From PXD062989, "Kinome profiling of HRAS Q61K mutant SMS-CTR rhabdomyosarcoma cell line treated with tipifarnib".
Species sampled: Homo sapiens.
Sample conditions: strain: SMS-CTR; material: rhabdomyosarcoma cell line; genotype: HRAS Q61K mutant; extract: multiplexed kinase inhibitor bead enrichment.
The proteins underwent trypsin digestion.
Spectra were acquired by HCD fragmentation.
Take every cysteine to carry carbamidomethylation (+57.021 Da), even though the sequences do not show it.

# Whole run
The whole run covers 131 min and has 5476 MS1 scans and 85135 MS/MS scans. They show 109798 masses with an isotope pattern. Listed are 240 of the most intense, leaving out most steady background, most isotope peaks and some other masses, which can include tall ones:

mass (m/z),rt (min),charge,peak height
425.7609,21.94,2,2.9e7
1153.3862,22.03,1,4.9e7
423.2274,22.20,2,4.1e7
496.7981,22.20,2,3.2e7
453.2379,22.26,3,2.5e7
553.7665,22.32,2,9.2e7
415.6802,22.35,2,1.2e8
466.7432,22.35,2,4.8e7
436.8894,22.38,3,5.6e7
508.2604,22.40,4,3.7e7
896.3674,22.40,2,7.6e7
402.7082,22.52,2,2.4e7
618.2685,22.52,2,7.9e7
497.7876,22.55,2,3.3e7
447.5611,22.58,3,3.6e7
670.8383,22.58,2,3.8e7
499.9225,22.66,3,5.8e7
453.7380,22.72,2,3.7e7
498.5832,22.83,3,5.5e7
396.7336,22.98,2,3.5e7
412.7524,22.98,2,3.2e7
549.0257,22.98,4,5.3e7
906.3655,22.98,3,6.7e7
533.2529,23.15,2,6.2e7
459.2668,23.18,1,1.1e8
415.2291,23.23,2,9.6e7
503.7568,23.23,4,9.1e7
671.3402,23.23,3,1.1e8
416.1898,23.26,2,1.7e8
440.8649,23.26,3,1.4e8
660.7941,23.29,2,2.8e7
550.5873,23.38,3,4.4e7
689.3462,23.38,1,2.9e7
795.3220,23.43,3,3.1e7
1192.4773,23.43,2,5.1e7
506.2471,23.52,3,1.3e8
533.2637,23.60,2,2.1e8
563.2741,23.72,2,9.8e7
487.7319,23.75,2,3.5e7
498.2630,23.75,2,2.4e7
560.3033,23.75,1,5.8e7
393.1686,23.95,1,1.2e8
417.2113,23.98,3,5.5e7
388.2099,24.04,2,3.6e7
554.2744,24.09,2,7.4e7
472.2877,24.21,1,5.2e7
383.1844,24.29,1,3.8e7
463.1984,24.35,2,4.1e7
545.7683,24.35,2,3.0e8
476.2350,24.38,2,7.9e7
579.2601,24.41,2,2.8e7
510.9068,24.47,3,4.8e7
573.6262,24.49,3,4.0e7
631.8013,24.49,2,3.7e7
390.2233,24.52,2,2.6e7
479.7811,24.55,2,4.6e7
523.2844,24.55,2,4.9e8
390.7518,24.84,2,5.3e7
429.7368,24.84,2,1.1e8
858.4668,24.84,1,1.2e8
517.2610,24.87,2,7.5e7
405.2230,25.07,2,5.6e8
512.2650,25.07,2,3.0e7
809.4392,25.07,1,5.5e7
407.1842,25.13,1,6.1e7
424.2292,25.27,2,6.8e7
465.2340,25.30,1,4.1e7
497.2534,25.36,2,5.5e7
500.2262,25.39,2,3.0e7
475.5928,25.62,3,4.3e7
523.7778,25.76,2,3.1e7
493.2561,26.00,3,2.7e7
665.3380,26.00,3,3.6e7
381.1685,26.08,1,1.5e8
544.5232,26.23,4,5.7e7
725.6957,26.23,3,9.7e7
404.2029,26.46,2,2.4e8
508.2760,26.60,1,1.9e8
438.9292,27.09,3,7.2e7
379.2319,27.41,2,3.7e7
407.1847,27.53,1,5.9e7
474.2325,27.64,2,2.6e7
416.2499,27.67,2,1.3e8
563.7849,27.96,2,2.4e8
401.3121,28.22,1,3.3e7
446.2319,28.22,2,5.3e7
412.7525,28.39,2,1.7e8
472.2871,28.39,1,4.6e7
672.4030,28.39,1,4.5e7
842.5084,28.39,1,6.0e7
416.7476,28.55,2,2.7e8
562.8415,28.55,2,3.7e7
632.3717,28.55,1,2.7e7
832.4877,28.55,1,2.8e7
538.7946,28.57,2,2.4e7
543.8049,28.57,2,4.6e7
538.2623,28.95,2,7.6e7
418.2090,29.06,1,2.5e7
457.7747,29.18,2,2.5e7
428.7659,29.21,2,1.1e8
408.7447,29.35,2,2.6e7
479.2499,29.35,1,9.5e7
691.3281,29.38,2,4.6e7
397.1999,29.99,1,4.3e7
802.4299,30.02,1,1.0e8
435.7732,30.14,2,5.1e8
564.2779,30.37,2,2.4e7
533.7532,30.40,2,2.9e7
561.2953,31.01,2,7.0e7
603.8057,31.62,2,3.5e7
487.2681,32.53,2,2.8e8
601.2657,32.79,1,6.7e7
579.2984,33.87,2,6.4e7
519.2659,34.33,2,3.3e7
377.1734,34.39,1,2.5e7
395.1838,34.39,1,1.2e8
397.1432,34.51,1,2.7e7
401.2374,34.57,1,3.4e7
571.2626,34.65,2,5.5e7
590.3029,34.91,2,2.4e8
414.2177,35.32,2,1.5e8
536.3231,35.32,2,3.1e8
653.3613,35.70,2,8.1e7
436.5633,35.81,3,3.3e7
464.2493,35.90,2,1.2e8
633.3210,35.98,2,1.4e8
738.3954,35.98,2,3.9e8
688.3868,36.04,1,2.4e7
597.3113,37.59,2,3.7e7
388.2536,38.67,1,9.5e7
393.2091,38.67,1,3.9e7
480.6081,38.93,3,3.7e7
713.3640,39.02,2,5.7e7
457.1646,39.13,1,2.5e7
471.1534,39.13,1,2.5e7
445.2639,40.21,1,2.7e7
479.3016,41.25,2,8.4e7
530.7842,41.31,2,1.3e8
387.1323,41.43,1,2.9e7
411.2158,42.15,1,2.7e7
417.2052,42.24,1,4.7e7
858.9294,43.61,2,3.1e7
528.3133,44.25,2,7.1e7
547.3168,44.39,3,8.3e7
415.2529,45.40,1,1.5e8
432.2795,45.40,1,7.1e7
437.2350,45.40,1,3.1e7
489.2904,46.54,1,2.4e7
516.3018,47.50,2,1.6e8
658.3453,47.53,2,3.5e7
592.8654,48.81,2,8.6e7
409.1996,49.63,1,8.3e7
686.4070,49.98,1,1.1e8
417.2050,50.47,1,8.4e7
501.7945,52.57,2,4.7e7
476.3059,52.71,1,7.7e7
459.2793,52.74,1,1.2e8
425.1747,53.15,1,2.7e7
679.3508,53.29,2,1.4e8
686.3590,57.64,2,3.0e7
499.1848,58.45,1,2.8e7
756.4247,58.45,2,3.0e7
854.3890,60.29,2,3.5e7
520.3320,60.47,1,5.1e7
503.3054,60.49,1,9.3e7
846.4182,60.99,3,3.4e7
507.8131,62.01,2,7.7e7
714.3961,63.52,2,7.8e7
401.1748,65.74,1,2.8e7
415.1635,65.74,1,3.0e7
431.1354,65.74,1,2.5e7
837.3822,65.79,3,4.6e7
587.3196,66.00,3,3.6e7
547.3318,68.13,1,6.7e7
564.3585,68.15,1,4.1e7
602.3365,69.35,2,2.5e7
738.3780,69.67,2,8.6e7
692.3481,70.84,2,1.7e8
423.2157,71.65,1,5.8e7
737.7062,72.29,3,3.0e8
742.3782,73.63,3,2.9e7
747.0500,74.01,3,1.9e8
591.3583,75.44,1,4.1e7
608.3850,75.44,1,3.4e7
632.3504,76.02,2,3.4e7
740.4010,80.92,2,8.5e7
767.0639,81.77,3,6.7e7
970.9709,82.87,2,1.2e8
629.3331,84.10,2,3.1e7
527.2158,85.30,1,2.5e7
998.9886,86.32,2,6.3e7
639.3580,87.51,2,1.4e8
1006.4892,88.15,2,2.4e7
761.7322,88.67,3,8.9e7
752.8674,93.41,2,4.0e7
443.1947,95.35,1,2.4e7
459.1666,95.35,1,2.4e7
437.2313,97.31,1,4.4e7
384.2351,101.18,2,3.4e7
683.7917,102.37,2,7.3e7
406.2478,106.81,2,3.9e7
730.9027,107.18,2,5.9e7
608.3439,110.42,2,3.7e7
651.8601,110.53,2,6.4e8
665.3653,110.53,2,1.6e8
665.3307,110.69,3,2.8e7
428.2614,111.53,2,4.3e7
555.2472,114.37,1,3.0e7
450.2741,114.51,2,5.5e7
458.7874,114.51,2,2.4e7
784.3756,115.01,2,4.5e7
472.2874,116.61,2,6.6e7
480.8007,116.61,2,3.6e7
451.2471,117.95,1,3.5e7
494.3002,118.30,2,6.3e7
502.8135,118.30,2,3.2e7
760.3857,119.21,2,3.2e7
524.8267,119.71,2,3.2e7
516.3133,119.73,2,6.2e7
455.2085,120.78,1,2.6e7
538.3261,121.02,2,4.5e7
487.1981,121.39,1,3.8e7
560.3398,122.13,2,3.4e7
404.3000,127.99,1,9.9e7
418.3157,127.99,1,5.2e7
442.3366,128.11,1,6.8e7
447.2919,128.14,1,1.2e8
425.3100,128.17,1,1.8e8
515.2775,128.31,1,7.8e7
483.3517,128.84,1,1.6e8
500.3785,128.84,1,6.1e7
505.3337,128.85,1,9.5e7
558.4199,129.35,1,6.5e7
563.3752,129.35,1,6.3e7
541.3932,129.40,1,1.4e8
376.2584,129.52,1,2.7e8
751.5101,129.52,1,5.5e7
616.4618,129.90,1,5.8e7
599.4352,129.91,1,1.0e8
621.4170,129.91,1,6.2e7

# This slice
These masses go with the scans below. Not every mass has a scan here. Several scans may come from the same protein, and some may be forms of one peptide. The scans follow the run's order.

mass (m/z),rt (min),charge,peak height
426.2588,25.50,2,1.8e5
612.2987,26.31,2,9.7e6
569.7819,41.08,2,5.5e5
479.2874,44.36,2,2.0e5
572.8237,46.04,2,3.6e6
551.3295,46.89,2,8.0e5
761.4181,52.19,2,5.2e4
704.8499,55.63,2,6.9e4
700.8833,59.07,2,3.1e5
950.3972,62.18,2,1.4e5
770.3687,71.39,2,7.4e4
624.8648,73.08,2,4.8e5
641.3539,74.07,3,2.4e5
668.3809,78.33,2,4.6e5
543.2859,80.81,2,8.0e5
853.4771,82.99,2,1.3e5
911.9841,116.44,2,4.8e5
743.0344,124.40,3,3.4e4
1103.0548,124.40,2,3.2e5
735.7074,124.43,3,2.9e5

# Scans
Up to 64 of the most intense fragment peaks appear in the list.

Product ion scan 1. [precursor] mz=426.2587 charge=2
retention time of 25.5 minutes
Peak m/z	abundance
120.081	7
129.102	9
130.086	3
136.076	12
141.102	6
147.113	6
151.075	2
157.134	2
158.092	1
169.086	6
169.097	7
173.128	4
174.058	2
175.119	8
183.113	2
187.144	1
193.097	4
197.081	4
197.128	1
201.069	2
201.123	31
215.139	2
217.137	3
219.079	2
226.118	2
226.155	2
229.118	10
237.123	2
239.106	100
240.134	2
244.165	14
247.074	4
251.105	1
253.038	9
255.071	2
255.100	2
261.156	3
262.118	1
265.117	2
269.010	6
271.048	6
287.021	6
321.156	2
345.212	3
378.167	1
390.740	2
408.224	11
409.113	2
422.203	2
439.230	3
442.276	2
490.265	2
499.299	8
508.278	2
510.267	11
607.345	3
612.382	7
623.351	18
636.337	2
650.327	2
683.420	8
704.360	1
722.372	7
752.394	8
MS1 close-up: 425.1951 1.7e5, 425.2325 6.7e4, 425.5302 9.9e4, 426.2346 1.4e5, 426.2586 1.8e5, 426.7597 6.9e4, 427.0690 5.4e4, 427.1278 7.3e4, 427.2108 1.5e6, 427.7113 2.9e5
Matched peaks: 499.299 y(5); 683.420 y(7); 175.119 y(1); 612.382 y(6); 169.097 b(2); 141.102 a(2); 442.276 y(4); 390.740 y(8)²⁺; 240.134 b(3); 158.092 y(1)-NH3
Suggested sequence: APALGPAVR
Confidence: 0.90
Alternatives: nothing close
Source protein: Phosphatidylinositol 3-kinase regulatory subunit beta (PIK3R2, O00459)

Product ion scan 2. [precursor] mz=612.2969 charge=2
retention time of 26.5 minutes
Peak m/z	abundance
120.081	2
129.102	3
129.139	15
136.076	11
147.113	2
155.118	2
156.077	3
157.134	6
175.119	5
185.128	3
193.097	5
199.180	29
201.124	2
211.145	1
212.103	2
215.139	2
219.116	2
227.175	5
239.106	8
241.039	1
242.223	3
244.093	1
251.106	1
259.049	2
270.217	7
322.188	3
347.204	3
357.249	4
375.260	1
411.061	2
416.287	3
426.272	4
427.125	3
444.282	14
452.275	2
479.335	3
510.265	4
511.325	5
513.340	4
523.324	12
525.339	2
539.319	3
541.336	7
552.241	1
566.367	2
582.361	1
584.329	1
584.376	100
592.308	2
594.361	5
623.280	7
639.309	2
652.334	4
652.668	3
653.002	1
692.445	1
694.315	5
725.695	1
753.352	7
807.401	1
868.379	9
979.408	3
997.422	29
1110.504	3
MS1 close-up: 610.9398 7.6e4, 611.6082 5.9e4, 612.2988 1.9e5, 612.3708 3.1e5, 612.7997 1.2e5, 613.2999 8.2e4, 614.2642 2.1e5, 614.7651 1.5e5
Matched peaks: 997.422 y(8); 199.180 a(2); 136.076 imm(Y); 868.379 y(7); 753.352 y(6); 227.175 b(2); 175.119 y(1); 510.265 y(4); 1110.504 y(9); 979.408 y(8)-H2O; 347.204 y(3); 639.309 y(5)
Suggested sequence: LIEDNEYTAR
Confidence: 0.99
Alternatives: nothing close
Source protein: Tyrosine-protein kinase Yes (YES1, P07947) (or a close relative)

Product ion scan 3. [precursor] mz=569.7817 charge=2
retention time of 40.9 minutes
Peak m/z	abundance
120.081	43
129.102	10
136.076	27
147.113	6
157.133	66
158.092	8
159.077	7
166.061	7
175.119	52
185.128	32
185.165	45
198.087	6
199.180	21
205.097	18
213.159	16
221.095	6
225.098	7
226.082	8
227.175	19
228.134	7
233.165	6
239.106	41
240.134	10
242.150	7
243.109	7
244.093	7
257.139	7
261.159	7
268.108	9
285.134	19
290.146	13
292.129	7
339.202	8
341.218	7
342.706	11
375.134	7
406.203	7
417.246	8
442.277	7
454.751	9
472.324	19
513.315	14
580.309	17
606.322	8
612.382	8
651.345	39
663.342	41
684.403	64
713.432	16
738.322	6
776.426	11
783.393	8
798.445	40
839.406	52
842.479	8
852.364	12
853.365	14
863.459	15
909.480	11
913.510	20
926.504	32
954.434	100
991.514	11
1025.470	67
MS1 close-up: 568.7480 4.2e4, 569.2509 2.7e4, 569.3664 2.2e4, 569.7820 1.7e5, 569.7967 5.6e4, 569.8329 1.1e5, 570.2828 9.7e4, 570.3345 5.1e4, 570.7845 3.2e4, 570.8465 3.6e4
Matched peaks: 954.434 y(8); 1025.470 y(9); 157.133 a(2); 839.406 y(7); 175.119 y(1); 651.345 y(5); 185.128 b(2); 136.076 imm(Y); 580.309 y(4); 417.246 y(3); 158.092 y(1)-NH3; 375.134 internal-ADGM; 244.093 internal-ADG
Suggested sequence: IADGMAYIER
Confidence: 0.99
Alternatives: nothing close
Source protein: Tyrosine-protein kinase Yes (YES1, P07947)

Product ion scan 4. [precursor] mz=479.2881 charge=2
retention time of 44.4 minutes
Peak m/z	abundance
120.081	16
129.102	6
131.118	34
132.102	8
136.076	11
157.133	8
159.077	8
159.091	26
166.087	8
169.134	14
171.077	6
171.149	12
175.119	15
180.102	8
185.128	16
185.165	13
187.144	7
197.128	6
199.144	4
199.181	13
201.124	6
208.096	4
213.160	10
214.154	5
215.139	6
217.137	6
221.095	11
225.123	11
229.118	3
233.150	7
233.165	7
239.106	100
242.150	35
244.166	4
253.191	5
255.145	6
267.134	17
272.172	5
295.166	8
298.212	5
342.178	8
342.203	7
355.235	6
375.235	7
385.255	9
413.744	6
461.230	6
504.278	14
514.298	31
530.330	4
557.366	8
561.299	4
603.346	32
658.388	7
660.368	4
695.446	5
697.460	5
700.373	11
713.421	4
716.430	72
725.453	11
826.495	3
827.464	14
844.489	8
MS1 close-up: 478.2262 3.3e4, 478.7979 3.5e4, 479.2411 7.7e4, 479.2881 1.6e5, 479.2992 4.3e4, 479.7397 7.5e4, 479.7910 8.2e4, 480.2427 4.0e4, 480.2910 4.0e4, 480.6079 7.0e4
Matched peaks: 716.430 y(6); 242.150 b(2); 603.346 y(5); 175.119 y(1); 504.278 y(4); 827.464 y(7)-NH3; 225.123 b(2)-NH3; 844.489 y(7); 375.235 y(3); 342.203 internal-LVE; 355.235 b(3); 413.744 y(7)-H2O²⁺; 214.154 a(2)
Suggested sequence: LQLVEISR
Confidence: 0.99
Alternatives: nothing close
Source protein: Alpha-2-HS-glycoprotein (AHSG, P12763, Bos taurus), a common contaminant

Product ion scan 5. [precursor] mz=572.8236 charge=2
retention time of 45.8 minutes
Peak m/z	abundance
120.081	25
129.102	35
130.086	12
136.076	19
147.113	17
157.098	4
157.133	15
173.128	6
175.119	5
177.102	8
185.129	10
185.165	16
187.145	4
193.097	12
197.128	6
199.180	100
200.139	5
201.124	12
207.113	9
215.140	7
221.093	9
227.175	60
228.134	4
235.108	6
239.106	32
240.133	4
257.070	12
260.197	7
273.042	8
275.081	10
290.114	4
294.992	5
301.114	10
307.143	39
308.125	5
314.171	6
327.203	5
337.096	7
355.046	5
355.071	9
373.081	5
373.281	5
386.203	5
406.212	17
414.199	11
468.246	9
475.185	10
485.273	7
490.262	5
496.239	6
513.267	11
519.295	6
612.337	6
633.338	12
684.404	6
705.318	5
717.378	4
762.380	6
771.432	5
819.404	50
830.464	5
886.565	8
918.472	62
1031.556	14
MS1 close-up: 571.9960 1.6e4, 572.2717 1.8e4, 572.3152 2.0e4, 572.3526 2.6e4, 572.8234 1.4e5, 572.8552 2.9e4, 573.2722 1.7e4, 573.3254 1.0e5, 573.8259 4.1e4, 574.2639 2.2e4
Matched peaks: 199.180 a(2); 918.472 y(8); 227.175 b(2); 819.404 y(7); 307.143 y(2); 129.102 y(1)-H2O; 406.212 y(3); 147.113 y(1); 1031.556 y(9); 633.338 y(5); 130.086 y(1)-NH3; 414.199 internal-GENL; 301.114 internal-GEN; 519.295 y(4); 762.380 y(6); 327.203 internal-NLV; 200.139 internal-NL-CO; 290.114 y(2)-NH3; 228.134 internal-NL; 157.098 internal-VG
Suggested sequence: ILVGENLVCK
Confidence: 0.99
Alternatives: nothing close
Source protein: Tyrosine-protein kinase Yes (YES1, P07947) (or a close relative)

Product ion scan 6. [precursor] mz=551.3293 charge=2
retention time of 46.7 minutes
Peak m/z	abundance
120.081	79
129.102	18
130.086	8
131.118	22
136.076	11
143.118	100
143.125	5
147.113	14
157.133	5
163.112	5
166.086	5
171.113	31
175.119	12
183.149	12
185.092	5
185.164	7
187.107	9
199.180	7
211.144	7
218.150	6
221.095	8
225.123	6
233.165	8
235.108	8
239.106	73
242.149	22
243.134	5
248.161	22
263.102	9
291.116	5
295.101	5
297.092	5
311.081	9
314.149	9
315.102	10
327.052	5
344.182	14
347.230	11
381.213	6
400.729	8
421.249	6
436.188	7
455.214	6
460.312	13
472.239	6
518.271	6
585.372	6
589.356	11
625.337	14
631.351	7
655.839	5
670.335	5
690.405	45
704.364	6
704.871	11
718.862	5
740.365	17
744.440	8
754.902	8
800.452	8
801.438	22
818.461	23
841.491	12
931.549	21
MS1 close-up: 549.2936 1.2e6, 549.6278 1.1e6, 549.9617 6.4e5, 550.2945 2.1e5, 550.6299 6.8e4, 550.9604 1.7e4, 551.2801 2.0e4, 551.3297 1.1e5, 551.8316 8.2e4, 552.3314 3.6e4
Matched peaks: 143.118 a(2); 690.405 y(6); 171.113 b(2); 818.461 y(7); 248.161 y(2); 801.438 y(7)-NH3; 931.549 y(8); 129.102 y(1)-H2O; 344.182 internal-TEL; 147.113 y(1); 460.312 y(4); 589.356 y(5); 347.230 y(3); 130.086 y(1)-NH3; 800.452 y(7)-H2O; 400.729 y(7)-H2O²⁺; 472.239 internal-LQTE
Suggested sequence: GILQTELVTK
Confidence: 0.99
Alternatives: nothing close
Source protein: Tyrosine-protein kinase Yes (YES1, P07947)

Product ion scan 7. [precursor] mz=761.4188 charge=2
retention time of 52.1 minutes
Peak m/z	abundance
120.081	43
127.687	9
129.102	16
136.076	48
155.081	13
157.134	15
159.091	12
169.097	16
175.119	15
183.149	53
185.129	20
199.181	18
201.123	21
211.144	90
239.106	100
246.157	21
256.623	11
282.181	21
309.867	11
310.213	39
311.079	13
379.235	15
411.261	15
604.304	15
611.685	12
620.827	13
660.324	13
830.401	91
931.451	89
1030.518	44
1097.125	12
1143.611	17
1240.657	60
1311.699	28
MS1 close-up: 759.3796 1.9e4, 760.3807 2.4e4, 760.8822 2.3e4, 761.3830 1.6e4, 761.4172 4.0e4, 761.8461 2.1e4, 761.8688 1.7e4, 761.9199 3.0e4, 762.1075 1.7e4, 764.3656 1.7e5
Matched peaks: 830.401 y(8); 211.144 b(2); 931.451 y(9); 1240.657 y(12); 183.149 a(2); 1030.518 y(10); 310.213 internal-PLV; 1311.699 y(13); 201.123 internal-VT; 246.157 y(2); 282.181 b(3); 1143.611 y(11); 169.097 internal-PA; 411.261 internal-PLVT; 379.235 b(4); 604.304 y(6); 175.119 y(1); 620.827 y(12)²⁺
Suggested sequence: LPAPLVTPEASAEAR
Confidence: 0.99
Alternatives: nothing close
Source protein: Phosphatidylinositol 3-kinase regulatory subunit beta (PIK3R2, O00459)

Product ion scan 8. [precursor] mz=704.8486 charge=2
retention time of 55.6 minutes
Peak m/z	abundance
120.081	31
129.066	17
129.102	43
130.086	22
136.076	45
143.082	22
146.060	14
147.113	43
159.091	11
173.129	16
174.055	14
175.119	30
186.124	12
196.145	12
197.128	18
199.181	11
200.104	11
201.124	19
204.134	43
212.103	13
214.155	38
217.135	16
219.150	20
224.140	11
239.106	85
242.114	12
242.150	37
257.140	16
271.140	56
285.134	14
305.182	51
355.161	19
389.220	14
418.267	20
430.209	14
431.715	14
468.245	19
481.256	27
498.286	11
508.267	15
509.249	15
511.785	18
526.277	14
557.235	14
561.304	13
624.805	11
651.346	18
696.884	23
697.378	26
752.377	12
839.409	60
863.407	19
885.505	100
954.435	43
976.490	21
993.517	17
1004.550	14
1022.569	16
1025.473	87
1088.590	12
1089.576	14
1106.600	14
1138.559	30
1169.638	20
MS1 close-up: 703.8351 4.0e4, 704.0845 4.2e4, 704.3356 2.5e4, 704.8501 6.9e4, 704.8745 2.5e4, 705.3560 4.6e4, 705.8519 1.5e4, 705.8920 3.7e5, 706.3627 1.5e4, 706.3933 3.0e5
Against scan 3, this peptide measures about 270.13 Da heavier. Shared peaks include that scan's y(1), y(5), y(7), y(8) and y(9).
Matched peaks: 1025.473 y(9); 839.409 y(7); 271.140 b(3); 136.076 imm(Y); 954.435 y(8); 1138.559 y(10); 175.119 y(1); 143.082 b(2); 651.346 y(5); 624.805 y(11)-H2O²⁺
Suggested sequence: AAQIADGMAYIER
Confidence: 0.99
Alternatives: nothing close
Source protein: Tyrosine-protein kinase Yes (YES1, P07947)

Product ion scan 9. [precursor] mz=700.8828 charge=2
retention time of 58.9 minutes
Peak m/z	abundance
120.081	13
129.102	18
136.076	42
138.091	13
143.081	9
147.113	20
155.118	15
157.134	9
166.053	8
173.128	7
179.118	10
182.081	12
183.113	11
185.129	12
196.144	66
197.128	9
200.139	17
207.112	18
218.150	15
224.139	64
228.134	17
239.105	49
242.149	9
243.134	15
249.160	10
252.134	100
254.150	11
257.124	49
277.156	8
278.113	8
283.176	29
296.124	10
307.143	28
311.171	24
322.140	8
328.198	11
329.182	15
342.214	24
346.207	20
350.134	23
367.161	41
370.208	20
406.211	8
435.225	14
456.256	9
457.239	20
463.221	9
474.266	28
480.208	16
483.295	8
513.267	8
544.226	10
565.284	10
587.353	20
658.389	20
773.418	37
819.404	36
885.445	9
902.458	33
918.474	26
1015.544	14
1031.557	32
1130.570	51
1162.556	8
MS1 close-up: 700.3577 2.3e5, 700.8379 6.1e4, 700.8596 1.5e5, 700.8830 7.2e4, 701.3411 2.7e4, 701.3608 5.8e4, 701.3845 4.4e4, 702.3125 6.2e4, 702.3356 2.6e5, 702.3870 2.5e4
Relative to scan 5, this peptide measures about 256.12 Da heavier. Recurring here: that scan's y(1), y(2), y(3), y(7), y(8) and y(9). Moved by the same mass: scan 5's b(2) to 483.295 (b(5) here).
Matched peaks: 257.124 b(3); 819.404 y(7); 1031.557 y(9); 307.143 y(2); 918.474 y(8); 342.214 a(4); 370.208 b(4); 147.113 y(1); 129.102 y(1)-H2O; 143.081 b(2); 406.211 y(3); 483.295 b(5)
Suggested sequence: AANILVGENLVCK
Confidence: 0.99
Alternatives: nothing close
Source protein: Tyrosine-protein kinase Yes (YES1, P07947) (or a close relative)

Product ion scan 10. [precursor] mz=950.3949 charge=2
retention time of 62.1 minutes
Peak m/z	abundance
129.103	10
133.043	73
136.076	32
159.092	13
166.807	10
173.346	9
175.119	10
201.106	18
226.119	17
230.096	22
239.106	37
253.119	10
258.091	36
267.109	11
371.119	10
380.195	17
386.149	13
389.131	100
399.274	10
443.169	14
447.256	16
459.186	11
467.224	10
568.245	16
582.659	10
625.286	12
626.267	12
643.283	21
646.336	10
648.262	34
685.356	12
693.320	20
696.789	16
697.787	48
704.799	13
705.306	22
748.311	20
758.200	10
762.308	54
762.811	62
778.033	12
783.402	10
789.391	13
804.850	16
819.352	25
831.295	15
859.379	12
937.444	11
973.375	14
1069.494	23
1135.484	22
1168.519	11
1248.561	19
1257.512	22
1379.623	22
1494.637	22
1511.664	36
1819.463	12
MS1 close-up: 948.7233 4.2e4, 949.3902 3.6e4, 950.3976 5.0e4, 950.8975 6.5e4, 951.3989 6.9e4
Matched peaks: 389.131 b(3); 133.043 imm(C(cam)); 762.811 b(13)²⁺ M+1; 762.308 b(13)²⁺; 697.787 b(12)²⁺; 1511.664 y(13); 1069.494 y(9); 1494.637 y(13)-NH3; 1257.512 b(11); 643.283 y(5); 693.320 internal-PESLHE; 201.106 a(2); 380.195 internal-LHE; 831.295 b(7); 443.169 internal-CPQG; 386.149 internal-CPQ; 626.267 y(5)-NH3; 371.119 b(3)-H2O; 467.224 internal-ESLH
Suggested sequence: MPCPQGCPESLHELMN
Confidence: 0.75
Alternatives: other, 0.25
Source protein: Tyrosine-protein kinase Yes (YES1, P07947), if the peptide is right

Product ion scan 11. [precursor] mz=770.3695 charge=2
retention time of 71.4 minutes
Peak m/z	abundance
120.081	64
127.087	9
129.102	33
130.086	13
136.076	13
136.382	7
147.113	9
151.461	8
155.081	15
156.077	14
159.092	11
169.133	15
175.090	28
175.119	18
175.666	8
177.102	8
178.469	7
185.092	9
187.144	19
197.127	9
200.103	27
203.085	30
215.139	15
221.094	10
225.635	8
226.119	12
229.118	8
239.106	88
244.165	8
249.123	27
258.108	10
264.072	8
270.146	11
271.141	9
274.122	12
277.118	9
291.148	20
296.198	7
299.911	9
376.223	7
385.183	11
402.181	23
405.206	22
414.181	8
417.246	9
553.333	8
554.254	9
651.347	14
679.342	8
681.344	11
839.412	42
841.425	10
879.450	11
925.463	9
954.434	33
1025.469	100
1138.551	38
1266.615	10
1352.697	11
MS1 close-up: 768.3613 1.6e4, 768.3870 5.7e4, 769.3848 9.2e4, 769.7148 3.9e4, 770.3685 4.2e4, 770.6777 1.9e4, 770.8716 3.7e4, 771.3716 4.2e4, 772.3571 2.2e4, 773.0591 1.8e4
Relative to scan 8, the neutral mass is about 131.04 Da heavier. Shared peaks include scan 8's y(1), y(5), y(7), y(8), y(9) and y(10). Moved by the same mass: scan 8's b(2) to 274.122 (b(3) here), b(3) to 402.181 (b(4) here).
Matched peaks: 1025.469 y(9); 839.412 y(7); 1138.551 y(10); 954.434 y(8); 203.085 b(2); 175.090 a(2); 402.181 b(4); 175.119 y(1); 651.347 y(5); 136.076 imm(Y); 274.122 b(3); 1266.615 y(11); 417.246 y(3); 271.141 internal-AAQ
Suggested sequence: MAAQIADGMAYIER
Confidence: 0.99
Alternatives: nothing close
Source protein: Tyrosine-protein kinase Yes (YES1, P07947)

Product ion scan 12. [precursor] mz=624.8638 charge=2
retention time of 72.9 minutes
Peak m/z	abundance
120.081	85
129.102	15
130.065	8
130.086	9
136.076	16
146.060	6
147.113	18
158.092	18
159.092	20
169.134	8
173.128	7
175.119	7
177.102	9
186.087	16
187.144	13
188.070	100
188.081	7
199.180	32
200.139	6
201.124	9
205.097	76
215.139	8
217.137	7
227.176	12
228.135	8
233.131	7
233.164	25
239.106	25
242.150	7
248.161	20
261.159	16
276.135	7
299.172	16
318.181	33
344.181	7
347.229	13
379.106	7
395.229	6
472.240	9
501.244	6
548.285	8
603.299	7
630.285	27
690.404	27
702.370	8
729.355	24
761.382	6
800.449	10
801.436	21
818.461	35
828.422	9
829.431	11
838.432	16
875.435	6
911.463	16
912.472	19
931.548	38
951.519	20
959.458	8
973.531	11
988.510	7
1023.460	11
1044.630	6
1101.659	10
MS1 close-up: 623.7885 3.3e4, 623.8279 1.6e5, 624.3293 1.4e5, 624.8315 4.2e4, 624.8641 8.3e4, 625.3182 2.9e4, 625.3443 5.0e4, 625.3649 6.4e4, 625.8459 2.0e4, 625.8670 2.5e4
Against scan 6, this peptide measures about 147.07 Da heavier. The peaks in common include that scan's y(1), y(2), y(3), y(6), y(7) and y(8). Shifted by that mass: scan 6's b(2) to 318.181 (b(3) here).
Matched peaks: 120.081 imm(F); 205.097 b(2); 931.548 y(8); 818.461 y(7); 318.181 b(3); 690.404 y(6); 801.436 y(7)-NH3; 248.161 y(2); 147.113 y(1); 129.102 y(1)-H2O; 347.229 y(3); 800.449 y(7)-H2O; 1101.659 y(10); 177.102 a(2); 130.086 y(1)-NH3; 472.240 internal-LQTE; 344.181 internal-TEL; 1044.630 y(9)
Suggested sequence: FGILQTELVTK
Confidence: 0.99
Alternatives: nothing close
Source protein: Tyrosine-protein kinase Yes (YES1, P07947)

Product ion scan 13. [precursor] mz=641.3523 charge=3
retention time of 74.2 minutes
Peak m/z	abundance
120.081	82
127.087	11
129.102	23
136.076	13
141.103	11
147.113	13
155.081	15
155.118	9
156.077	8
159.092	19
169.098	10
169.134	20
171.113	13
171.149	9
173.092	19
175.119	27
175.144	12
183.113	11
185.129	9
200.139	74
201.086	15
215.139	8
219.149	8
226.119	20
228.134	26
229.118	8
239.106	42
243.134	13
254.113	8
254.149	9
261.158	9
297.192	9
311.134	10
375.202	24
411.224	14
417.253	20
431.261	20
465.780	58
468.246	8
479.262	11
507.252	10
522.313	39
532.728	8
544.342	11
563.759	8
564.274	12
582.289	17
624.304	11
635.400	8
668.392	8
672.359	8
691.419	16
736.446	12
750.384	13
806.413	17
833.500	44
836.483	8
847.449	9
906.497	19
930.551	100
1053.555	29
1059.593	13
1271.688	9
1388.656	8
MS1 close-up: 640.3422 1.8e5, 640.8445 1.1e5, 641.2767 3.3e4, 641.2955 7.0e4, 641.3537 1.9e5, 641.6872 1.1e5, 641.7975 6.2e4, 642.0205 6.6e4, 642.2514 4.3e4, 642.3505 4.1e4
Matched peaks: 930.551 y(8); 465.780 y(8)²⁺; 833.500 y(7); 522.313 y(4); 175.119 y(1); 417.253 y(7)²⁺; 226.119 internal-AGP; 173.092 a(2); 582.289 b(7); 201.086 b(2); 411.224 internal-PALE; 1059.593 y(9); 750.384 b(9); 564.274 b(7)-H2O; 736.446 y(6); 311.134 b(4)-H2O; 507.252 b(6)-H2O; 254.149 internal-GPV; 254.113 b(3)-H2O; 635.400 y(5)
Suggested sequence: EAAGPVGPALEPPTLPLHR
Confidence: 0.99
Alternatives: nothing close
Source protein: Phosphatidylinositol 3-kinase regulatory subunit beta (PIK3R2, O00459)

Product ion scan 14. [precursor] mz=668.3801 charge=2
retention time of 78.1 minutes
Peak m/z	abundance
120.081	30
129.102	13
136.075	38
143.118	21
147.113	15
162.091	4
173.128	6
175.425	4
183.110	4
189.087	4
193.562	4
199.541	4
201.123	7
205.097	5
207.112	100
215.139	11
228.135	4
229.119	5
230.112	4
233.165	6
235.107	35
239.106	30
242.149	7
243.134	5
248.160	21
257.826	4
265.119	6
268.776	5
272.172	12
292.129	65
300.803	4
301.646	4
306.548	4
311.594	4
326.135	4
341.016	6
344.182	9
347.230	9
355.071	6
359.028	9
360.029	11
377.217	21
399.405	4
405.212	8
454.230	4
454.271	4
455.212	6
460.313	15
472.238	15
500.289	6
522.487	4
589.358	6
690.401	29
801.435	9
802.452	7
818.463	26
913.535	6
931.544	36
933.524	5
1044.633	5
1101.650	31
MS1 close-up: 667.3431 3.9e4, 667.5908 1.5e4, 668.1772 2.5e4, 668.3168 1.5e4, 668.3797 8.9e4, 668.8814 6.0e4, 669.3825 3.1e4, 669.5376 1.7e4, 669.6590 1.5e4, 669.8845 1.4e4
Relative to scan 12, this peptide measures about 87.03 Da heavier. Recurring here: scan 12's y(1), y(2), y(3), y(6), y(7), y(8), y(9) and y(10). Shifted by that mass: scan 12's b(2) to 292.129 (b(3) here), b(3) to 405.212 (b(4) here).
Matched peaks: 207.112 a(2); 292.129 b(3); 931.544 y(8); 235.107 b(2); 1101.650 y(10); 120.081 imm(F); 690.401 y(6); 818.463 y(7); 248.160 y(2); 377.217 a(4); 460.313 y(4); 147.113 y(1); 472.238 internal-LQTE; 129.102 y(1)-H2O; 215.139 internal-EL-CO; 801.435 y(7)-NH3; 344.182 internal-TEL; 347.230 y(3); 405.212 b(4); 242.149 internal-LQ; 201.123 internal-VT; 913.535 y(8)-H2O; 173.128 internal-VT-CO; 589.358 y(5); 500.289 b(5)-H2O; 1044.633 y(9); 205.097 internal-FG; 243.134 internal-EL; 230.112 internal-QT
Suggested sequence: SFGILQTELVTK
Confidence: 0.99
Alternatives: nothing close
Source protein: Tyrosine-protein kinase Yes (YES1, P07947)

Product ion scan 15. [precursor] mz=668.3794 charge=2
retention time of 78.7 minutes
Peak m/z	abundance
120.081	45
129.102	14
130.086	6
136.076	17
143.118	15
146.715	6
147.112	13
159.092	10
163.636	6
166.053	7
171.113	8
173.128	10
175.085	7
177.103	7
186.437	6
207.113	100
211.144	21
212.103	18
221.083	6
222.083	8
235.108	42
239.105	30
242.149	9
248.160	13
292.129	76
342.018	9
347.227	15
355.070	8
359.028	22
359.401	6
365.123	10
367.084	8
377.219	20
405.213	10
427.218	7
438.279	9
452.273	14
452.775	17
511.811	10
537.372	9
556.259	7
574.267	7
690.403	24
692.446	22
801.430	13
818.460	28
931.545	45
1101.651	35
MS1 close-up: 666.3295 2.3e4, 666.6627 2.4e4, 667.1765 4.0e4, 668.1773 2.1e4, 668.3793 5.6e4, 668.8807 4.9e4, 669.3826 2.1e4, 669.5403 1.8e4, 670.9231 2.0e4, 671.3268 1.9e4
The same precursor as scan 14. Recurring here: that scan's b(4), y(1), y(2), y(3), y(6), y(7), y(8) and y(10).
Matched peaks: 207.113 a(2); 292.129 b(3); 931.545 y(8); 120.081 imm(F); 235.108 b(2); 1101.651 y(10); 818.460 y(7); 690.403 y(6); 377.219 a(4); 143.118 internal-GI-CO; 347.227 y(3); 129.102 y(1)-H2O; 248.160 y(2); 147.112 y(1); 801.430 y(7)-NH3; 405.213 b(4); 242.149 internal-LQ; 171.113 internal-GI; 130.086 y(1)-NH3
Suggested sequence: SFGILQTELVTK
Confidence: 0.99
Alternatives: nothing close
Source protein: Tyrosine-protein kinase Yes (YES1, P07947)

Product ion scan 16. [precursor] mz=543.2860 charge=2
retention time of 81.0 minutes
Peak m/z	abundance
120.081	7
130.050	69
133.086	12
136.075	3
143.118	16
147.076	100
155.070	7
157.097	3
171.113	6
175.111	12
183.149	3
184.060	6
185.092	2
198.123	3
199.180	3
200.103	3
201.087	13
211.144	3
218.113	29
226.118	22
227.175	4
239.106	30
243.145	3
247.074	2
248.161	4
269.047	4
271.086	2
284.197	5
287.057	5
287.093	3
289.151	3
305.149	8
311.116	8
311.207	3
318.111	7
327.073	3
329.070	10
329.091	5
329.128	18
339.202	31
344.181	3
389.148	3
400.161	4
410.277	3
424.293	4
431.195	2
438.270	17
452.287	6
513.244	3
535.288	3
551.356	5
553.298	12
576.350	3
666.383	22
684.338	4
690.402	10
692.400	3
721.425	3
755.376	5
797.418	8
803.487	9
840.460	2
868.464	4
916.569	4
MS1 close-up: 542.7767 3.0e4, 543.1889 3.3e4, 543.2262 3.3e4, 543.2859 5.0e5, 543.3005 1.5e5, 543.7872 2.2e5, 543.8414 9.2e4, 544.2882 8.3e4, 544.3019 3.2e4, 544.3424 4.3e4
Matched peaks: 147.076 y(1); 130.050 y(1)-NH3; 339.202 b(3); 218.113 y(2); 666.383 b(6); 226.118 internal-PQ; 438.270 internal-PQLV; 201.087 y(2)-NH3; 553.298 internal-PQLVD; 797.418 b(7); 318.111 internal-DMA; 452.287 b(4); 551.356 b(5); 868.464 b(8); 684.338 internal-PQLVDM; 424.293 a(4); 183.149 a(2); 311.207 a(3); 389.148 internal-DMAA; 200.103 y(2)-H2O; 211.144 b(2); 198.123 internal-PQ-CO; 289.151 y(3); 247.074 internal-DM; 840.460 a(8)
Suggested sequence: LPQLVDMAAQ
Confidence: 0.99
Alternatives: nothing close
Source protein: Tyrosine-protein kinase Yes (YES1, P07947) (or a close relative)

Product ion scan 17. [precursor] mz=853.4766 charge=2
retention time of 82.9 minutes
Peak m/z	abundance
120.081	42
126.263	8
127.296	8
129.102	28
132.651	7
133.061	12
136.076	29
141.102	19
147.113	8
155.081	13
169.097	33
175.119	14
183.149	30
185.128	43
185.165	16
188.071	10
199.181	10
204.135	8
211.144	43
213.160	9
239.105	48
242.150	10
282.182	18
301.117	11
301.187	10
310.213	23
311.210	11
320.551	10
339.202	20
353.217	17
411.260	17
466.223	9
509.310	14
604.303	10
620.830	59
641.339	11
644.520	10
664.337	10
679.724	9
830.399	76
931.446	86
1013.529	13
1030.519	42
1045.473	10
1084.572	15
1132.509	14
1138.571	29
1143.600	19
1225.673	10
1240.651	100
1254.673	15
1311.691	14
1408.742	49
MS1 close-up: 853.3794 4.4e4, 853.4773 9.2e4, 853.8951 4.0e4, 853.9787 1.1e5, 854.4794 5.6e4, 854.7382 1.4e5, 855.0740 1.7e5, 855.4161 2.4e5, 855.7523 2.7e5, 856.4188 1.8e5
Relative to scan 7, the neutral mass is about 184.12 Da heavier. Recurring here: scan 7's y(6), y(8), y(9), y(10), y(11), y(12), y(12)²⁺ and y(13).
Matched peaks: 1240.651 y(12); 931.446 y(9); 830.399 y(8); 620.830 y(12)²⁺; 1408.742 y(14); 185.128 b(2); 211.144 internal-LP; 1030.519 y(10); 169.097 internal-PA; 183.149 internal-LP-CO; 310.213 internal-PLV; 141.102 internal-PA-CO; 1143.600 y(11); 282.182 internal-ALP; 411.260 internal-PLVT; 353.217 internal-ALPA; 185.165 internal-LV-CO; 1311.691 y(13); 175.119 y(1); 604.303 y(6); 213.160 internal-LV; 466.223 y(9)²⁺
Suggested sequence: LALPAPLVTPEASAEAR
Confidence: 0.99
Alternatives: nothing close
Source protein: Phosphatidylinositol 3-kinase regulatory subunit beta (PIK3R2, O00459)

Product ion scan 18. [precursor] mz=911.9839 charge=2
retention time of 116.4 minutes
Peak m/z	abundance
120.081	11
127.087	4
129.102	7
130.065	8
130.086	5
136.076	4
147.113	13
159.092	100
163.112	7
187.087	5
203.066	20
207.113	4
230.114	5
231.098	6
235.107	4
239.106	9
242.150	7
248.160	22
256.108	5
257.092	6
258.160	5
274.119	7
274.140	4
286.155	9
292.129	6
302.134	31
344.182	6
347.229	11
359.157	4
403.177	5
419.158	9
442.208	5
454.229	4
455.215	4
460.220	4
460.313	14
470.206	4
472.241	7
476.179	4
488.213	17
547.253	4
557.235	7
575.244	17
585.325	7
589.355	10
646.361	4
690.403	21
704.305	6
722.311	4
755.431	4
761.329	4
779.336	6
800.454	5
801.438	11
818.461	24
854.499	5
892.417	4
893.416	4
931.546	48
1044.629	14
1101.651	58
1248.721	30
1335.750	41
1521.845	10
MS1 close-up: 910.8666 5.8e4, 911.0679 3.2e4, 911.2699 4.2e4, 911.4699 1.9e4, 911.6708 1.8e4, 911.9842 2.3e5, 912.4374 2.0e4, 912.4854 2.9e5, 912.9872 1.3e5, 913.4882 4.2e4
Compared with scan 14, this peptide measures about 487.21 Da heavier. The peaks in common include scan 14's y(3), y(4), y(5), y(6), y(7), y(8), y(9) and y(10). Moved by the same mass: that scan's b(2) to 722.311 (b(6) here), b(3) to 779.336 (b(7) here), b(4) to 892.417 (b(8) here).
Matched peaks: 159.092 imm(W); 1101.651 y(10); 931.546 y(8); 1335.750 y(12); 302.134 b(3); 1248.721 y(11); 818.461 y(7); 248.160 y(2); 690.403 y(6); 203.066 b(2); 488.213 b(4); 575.244 b(5); 460.313 y(4); 1044.629 y(9); 147.113 y(1); 347.229 y(3); 801.438 y(7)-NH3; 120.081 imm(F); 589.355 y(5); 286.155 internal-VW; 472.241 internal-LQTE; 557.235 b(5)-H2O; 242.150 internal-LQ; 129.102 y(1)-H2O; 274.119 internal-WS; 292.129 internal-SFG; 779.336 b(7); 231.098 internal-TE; 344.182 internal-TEL; 704.305 b(6)-H2O; 256.108 internal-WS-H2O; 130.086 y(1)-NH3; 230.114 internal-QT; 800.454 y(7)-H2O; 258.160 internal-VW-CO; 470.206 b(4)-H2O; 722.311 b(6); 207.113 internal-SF-CO; 274.140 a(3); 460.220 a(4); 359.157 internal-QTE; 893.416 b(8) M+1; 547.253 a(5); 761.329 b(7)-H2O; 892.417 b(8); 235.107 internal-SF
Suggested sequence: SDVWSFGILQTELVTK
Confidence: 0.99
Alternatives: nothing close
Source protein: Tyrosine-protein kinase Yes (YES1, P07947)

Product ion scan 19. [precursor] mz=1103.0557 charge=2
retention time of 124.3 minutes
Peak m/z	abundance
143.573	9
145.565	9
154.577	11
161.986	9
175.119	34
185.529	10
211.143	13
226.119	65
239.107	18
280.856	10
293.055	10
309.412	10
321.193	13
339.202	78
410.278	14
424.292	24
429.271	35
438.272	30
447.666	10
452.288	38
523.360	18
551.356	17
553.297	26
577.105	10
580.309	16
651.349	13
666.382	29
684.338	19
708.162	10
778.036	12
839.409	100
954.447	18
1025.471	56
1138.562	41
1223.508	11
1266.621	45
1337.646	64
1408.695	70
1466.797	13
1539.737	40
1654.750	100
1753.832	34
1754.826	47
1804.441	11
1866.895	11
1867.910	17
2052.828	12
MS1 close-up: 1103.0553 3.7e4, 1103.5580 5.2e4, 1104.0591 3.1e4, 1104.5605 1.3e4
Relative to scan 11, this peptide measures about 665.37 Da heavier. Shared peaks include that scan's y(1), y(5), y(7), y(8), y(9), y(10) and y(11).
Matched peaks: 1654.750 y(15); 839.409 y(7); 339.202 b(3); 1408.695 y(13); 226.119 internal-PQ; 1337.646 y(12); 1025.471 y(9); 1754.826 y(16) M+1; 1266.621 y(11); 1138.562 y(10); 1539.737 y(14); 452.288 b(4); 1753.832 y(16); 175.119 y(1); 438.272 internal-PQLV; 666.382 b(6); 553.297 internal-PQLVD; 424.292 a(4); 684.338 internal-PQLVDM; 523.360 a(5); 954.447 y(8); 551.356 b(5); 1867.910 y(17) M+1; 580.309 y(4); 211.143 b(2); 321.193 b(3)-H2O; 651.349 y(5); 1866.895 y(17)
Suggested sequence: LPQLVDMAAQIADGMAYIER
Confidence: 0.99
Alternatives: nothing close
Source protein: Tyrosine-protein kinase Yes (YES1, P07947)

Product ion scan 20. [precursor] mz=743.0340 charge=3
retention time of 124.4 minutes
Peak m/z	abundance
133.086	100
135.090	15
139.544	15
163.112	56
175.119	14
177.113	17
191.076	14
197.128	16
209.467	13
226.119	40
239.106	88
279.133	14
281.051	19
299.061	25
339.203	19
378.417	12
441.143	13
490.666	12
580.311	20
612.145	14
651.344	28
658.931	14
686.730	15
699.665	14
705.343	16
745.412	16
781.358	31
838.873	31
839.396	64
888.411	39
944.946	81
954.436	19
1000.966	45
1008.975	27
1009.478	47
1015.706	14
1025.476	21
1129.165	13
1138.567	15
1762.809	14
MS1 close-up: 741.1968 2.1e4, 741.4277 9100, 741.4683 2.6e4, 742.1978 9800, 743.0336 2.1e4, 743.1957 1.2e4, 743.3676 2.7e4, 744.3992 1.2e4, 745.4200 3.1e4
Compared with scan 19, this peptide measures about 21.98 Da heavier. Shared peaks include scan 19's b(3), y(1), y(4), y(5), y(7), y(8), y(9) and y(10).
Matched peaks: 944.946 y(17)²⁺; 839.396 y(7); 1009.478 y(18)²⁺ M+1; 888.411 y(16)²⁺; 838.873 y(15)²⁺; 651.344 y(5); 1008.975 y(18)²⁺; 1025.476 y(9); 580.311 y(4); 339.203 b(3); 954.436 y(8); 705.343 y(19)³⁺; 1138.567 y(10); 175.119 y(1)
Suggested sequence: LPQLVDMAAQIADGMAYIER with a sodium ion in place of a proton (+21.982 Da); the site is not settled
Confidence: 0.90
Alternatives: nothing close
Source protein: Tyrosine-protein kinase Yes (YES1, P07947)

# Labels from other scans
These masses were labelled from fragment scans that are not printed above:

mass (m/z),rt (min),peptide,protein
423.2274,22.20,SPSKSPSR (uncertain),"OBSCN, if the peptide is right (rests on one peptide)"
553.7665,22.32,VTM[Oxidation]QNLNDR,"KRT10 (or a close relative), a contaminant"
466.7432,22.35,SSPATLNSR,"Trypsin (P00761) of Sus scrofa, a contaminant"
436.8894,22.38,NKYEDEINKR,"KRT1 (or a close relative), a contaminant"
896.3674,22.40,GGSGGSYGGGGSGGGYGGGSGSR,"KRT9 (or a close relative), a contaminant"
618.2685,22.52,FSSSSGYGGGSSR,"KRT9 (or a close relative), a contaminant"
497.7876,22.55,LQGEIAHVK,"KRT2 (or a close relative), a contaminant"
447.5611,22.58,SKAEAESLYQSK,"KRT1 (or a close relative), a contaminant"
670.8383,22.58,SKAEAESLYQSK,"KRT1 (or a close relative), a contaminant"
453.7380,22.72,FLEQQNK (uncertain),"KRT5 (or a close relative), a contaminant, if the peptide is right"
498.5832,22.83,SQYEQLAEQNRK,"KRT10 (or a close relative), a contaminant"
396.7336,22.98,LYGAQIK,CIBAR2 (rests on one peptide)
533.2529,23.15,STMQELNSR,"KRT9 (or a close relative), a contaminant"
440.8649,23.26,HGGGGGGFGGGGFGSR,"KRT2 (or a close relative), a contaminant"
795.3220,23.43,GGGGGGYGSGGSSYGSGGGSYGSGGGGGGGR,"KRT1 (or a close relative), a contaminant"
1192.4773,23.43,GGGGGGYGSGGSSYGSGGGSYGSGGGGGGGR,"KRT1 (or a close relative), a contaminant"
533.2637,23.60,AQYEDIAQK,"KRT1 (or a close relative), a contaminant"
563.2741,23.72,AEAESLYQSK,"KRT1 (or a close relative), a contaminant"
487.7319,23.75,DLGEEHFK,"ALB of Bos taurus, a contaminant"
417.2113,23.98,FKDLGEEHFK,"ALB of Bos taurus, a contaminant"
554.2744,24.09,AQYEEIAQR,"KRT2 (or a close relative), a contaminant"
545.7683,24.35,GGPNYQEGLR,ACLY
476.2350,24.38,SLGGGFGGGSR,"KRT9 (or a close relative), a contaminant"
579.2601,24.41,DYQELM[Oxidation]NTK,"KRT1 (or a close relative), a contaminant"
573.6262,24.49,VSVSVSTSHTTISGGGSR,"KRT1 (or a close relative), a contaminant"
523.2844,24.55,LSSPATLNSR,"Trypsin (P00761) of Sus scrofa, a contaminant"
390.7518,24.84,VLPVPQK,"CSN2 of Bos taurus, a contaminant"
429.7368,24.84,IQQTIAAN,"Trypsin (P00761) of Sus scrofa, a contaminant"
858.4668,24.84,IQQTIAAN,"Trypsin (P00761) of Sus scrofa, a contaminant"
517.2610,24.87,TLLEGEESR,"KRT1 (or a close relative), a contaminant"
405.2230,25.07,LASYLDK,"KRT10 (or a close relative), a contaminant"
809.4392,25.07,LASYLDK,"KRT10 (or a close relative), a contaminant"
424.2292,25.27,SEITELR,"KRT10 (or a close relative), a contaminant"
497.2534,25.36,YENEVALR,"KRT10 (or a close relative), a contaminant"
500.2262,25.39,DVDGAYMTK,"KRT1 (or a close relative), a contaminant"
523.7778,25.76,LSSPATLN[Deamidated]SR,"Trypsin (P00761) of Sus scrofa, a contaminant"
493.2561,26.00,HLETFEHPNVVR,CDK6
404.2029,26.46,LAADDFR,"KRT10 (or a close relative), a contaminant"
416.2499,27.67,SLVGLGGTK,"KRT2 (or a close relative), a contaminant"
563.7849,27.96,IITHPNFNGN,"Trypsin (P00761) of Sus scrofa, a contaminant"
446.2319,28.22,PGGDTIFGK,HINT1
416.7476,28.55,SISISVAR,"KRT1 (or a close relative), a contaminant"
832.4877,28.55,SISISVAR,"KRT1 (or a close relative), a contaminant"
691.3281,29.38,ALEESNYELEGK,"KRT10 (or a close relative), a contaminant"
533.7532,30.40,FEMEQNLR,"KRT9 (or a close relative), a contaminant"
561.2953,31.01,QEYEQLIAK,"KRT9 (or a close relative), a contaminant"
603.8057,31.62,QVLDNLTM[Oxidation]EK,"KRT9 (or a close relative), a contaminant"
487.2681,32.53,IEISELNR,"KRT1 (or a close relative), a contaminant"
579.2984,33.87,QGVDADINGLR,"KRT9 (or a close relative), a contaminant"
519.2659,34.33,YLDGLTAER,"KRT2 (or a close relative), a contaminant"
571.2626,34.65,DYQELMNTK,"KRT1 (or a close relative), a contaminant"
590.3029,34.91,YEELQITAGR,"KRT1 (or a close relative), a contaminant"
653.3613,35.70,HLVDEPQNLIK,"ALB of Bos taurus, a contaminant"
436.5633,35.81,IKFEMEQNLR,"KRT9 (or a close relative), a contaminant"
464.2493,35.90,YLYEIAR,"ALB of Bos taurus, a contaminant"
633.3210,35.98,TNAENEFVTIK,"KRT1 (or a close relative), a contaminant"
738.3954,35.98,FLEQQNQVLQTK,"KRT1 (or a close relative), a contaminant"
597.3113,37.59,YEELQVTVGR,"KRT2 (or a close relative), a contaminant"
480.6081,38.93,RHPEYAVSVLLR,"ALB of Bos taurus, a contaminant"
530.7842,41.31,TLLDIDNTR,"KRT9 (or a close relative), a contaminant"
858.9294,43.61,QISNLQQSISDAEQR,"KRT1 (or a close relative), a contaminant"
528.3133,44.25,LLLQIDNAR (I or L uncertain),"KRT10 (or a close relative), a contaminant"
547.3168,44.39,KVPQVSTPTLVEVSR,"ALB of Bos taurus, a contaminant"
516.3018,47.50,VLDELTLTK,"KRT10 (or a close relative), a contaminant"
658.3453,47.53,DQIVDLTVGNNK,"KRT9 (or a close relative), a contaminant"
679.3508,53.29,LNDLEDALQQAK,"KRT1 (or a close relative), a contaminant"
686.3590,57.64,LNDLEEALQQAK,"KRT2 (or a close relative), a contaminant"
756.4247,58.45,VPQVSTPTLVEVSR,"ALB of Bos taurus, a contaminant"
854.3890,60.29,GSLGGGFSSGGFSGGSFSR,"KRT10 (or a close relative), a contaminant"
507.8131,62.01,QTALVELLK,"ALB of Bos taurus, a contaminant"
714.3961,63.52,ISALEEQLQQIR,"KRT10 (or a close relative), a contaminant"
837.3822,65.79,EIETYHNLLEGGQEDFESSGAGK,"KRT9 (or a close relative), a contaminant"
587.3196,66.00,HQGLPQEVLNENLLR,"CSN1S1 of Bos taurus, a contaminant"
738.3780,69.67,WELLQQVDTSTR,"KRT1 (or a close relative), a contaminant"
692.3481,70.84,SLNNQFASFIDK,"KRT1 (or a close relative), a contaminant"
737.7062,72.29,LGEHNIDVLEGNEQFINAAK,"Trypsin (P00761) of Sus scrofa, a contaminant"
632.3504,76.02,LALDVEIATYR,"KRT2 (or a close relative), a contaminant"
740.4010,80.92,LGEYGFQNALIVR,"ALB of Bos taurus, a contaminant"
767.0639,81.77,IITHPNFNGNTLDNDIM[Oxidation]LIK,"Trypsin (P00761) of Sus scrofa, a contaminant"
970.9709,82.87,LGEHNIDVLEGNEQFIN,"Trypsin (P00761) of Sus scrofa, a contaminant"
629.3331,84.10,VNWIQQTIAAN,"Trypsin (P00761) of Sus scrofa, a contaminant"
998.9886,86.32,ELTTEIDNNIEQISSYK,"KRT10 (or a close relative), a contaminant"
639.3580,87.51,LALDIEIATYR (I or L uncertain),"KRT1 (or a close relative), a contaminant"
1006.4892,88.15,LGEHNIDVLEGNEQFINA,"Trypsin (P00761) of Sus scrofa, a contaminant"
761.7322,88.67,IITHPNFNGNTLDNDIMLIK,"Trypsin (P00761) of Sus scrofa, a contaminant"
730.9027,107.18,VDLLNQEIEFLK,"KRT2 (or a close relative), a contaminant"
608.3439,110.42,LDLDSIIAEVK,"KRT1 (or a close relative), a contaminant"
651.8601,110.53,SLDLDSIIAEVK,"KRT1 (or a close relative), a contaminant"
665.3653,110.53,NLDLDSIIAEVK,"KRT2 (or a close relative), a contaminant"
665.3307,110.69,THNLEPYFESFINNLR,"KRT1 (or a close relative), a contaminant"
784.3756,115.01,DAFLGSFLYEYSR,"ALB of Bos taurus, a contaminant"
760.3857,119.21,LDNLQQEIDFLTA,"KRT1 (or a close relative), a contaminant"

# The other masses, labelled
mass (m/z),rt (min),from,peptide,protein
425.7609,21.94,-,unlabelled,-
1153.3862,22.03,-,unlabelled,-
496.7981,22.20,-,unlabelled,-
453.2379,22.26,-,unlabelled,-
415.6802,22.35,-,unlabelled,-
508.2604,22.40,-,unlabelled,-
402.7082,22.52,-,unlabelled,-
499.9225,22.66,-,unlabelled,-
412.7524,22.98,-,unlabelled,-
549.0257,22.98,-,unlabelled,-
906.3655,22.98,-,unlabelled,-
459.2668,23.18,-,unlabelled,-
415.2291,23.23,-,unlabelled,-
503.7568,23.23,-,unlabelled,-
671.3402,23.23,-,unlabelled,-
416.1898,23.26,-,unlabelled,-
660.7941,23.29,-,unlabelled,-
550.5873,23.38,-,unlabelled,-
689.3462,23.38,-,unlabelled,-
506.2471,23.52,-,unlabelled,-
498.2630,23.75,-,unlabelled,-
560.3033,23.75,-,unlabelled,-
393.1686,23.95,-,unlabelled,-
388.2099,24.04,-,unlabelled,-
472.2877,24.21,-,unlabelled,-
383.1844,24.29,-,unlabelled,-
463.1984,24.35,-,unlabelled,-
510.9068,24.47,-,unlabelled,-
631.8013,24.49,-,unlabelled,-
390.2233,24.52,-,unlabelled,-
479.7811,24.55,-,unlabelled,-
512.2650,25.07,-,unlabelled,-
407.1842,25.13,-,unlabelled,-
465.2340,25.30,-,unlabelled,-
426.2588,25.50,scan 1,APALGPAVR,PIK3R2
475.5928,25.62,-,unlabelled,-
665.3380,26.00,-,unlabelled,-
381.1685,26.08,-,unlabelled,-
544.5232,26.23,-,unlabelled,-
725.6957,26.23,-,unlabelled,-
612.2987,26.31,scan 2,LIEDNEYTAR,YES1 (or a close relative)
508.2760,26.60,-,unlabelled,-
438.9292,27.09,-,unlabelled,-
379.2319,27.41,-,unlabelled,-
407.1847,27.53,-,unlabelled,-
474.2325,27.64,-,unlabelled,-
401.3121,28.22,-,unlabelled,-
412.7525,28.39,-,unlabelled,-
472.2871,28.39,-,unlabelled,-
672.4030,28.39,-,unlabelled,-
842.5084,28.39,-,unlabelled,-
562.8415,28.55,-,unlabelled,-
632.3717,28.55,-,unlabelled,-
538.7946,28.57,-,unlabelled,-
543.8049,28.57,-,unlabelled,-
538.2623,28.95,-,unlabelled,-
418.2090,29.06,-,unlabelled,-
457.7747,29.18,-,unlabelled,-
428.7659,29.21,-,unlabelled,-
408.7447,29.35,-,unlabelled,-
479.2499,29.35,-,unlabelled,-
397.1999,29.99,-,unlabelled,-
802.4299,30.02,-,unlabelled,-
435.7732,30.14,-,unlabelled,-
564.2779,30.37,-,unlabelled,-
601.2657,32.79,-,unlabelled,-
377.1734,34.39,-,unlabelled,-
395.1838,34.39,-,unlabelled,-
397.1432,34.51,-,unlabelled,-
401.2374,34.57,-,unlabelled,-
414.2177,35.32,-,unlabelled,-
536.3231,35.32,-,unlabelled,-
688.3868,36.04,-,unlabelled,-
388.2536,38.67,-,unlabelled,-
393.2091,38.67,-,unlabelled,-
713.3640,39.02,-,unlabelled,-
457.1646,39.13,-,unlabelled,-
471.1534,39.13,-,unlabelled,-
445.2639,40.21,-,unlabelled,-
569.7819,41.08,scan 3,IADGMAYIER,YES1
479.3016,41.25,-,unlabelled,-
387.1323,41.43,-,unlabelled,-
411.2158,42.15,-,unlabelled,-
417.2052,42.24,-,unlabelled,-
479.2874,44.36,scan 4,LQLVEISR,"AHSG of Bos taurus, a contaminant"
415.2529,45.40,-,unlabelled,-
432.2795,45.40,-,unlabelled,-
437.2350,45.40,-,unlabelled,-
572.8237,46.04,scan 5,ILVGENLVCK,YES1 (or a close relative)
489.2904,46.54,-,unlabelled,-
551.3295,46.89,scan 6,GILQTELVTK,YES1
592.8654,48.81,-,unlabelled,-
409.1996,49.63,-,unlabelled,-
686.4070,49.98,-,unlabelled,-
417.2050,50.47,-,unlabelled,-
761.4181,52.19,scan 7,LPAPLVTPEASAEAR,PIK3R2
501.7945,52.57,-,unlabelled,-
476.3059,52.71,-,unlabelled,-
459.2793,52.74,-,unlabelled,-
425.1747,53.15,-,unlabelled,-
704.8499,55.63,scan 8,AAQIADGMAYIER,YES1
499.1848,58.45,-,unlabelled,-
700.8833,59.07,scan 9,AANILVGENLVCK,YES1 (or a close relative)
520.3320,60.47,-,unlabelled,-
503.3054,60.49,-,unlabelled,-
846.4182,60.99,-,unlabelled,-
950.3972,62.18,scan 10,MPCPQGCPESLHELMN (uncertain),"YES1, if the peptide is right"
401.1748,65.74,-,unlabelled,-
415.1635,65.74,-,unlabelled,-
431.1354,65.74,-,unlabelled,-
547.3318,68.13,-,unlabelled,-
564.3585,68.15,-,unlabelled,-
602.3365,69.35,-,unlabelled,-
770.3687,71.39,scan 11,MAAQIADGMAYIER,YES1
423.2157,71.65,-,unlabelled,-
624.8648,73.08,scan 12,FGILQTELVTK,YES1
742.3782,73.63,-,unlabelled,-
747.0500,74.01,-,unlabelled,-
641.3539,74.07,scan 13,EAAGPVGPALEPPTLPLHR,PIK3R2
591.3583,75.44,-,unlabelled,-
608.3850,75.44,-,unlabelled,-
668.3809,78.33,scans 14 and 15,SFGILQTELVTK,YES1
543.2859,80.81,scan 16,LPQLVDMAAQ,YES1 (or a close relative)
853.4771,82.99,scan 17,LALPAPLVTPEASAEAR,PIK3R2
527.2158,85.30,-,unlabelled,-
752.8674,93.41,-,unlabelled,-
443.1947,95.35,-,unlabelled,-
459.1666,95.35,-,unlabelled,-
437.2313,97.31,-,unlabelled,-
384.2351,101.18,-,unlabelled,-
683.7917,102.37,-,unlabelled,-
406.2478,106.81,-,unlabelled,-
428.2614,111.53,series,"likely an ethoxylated polymer, in a series with steps of C2H4O",-
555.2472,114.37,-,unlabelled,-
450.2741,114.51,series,"likely an ethoxylated polymer, in a series with steps of C2H4O",-
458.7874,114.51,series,"likely an ethoxylated polymer, in a series with steps of C2H4O",-
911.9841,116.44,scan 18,SDVWSFGILQTELVTK,YES1
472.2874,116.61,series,"likely an ethoxylated polymer, in a series with steps of C2H4O",-
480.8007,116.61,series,"likely an ethoxylated polymer, in a series with steps of C2H4O",-
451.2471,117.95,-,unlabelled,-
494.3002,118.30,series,"likely an ethoxylated polymer, in a series with steps of C2H4O",-
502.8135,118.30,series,"likely an ethoxylated polymer, in a series with steps of C2H4O",-
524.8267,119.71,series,"likely an ethoxylated polymer, in a series with steps of C2H4O",-
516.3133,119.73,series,"likely an ethoxylated polymer, in a series with steps of C2H4O",-
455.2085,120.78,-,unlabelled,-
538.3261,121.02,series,"likely an ethoxylated polymer, in a series with steps of C2H4O",-
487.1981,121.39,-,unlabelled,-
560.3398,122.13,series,"likely an ethoxylated polymer, in a series with steps of C2H4O",-
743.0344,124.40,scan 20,LPQLVDMAAQIADGMAYIER + a sodium ion in place of a proton (+21.982 Da) (site open),YES1
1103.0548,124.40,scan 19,LPQLVDMAAQIADGMAYIER,YES1
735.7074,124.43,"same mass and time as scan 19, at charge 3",LPQLVDMAAQIADGMAYIER,YES1
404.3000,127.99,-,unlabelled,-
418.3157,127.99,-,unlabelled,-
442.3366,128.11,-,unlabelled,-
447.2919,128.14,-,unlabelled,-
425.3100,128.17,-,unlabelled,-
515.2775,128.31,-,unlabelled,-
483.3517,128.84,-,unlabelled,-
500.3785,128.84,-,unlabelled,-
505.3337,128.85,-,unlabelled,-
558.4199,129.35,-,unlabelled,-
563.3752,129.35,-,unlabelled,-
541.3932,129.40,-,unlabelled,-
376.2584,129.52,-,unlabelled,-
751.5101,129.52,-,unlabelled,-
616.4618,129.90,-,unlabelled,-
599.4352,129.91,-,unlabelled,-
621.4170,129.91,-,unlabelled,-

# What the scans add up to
- Scans 1, 7, 13 and 17: 4 peptides of Phosphatidylinositol 3-kinase regulatory subunit beta (PIK3R2, O00459). These scans cover residues 179-195, 200-218 and 236-244 of its 728 residues.
- Scans 2, 3, 5, 6, 8, 9, 11, 12, 14, 15, 16, 18, 19 and 20: 12 peptides of Tyrosine-protein kinase Yes (YES1, P07947). These scans cover residues 370-389, 399-411, 420-429 and 453-468 of its 543 residues. 4 of the peptides could also come from a close relative. Scan 10 may belong here too.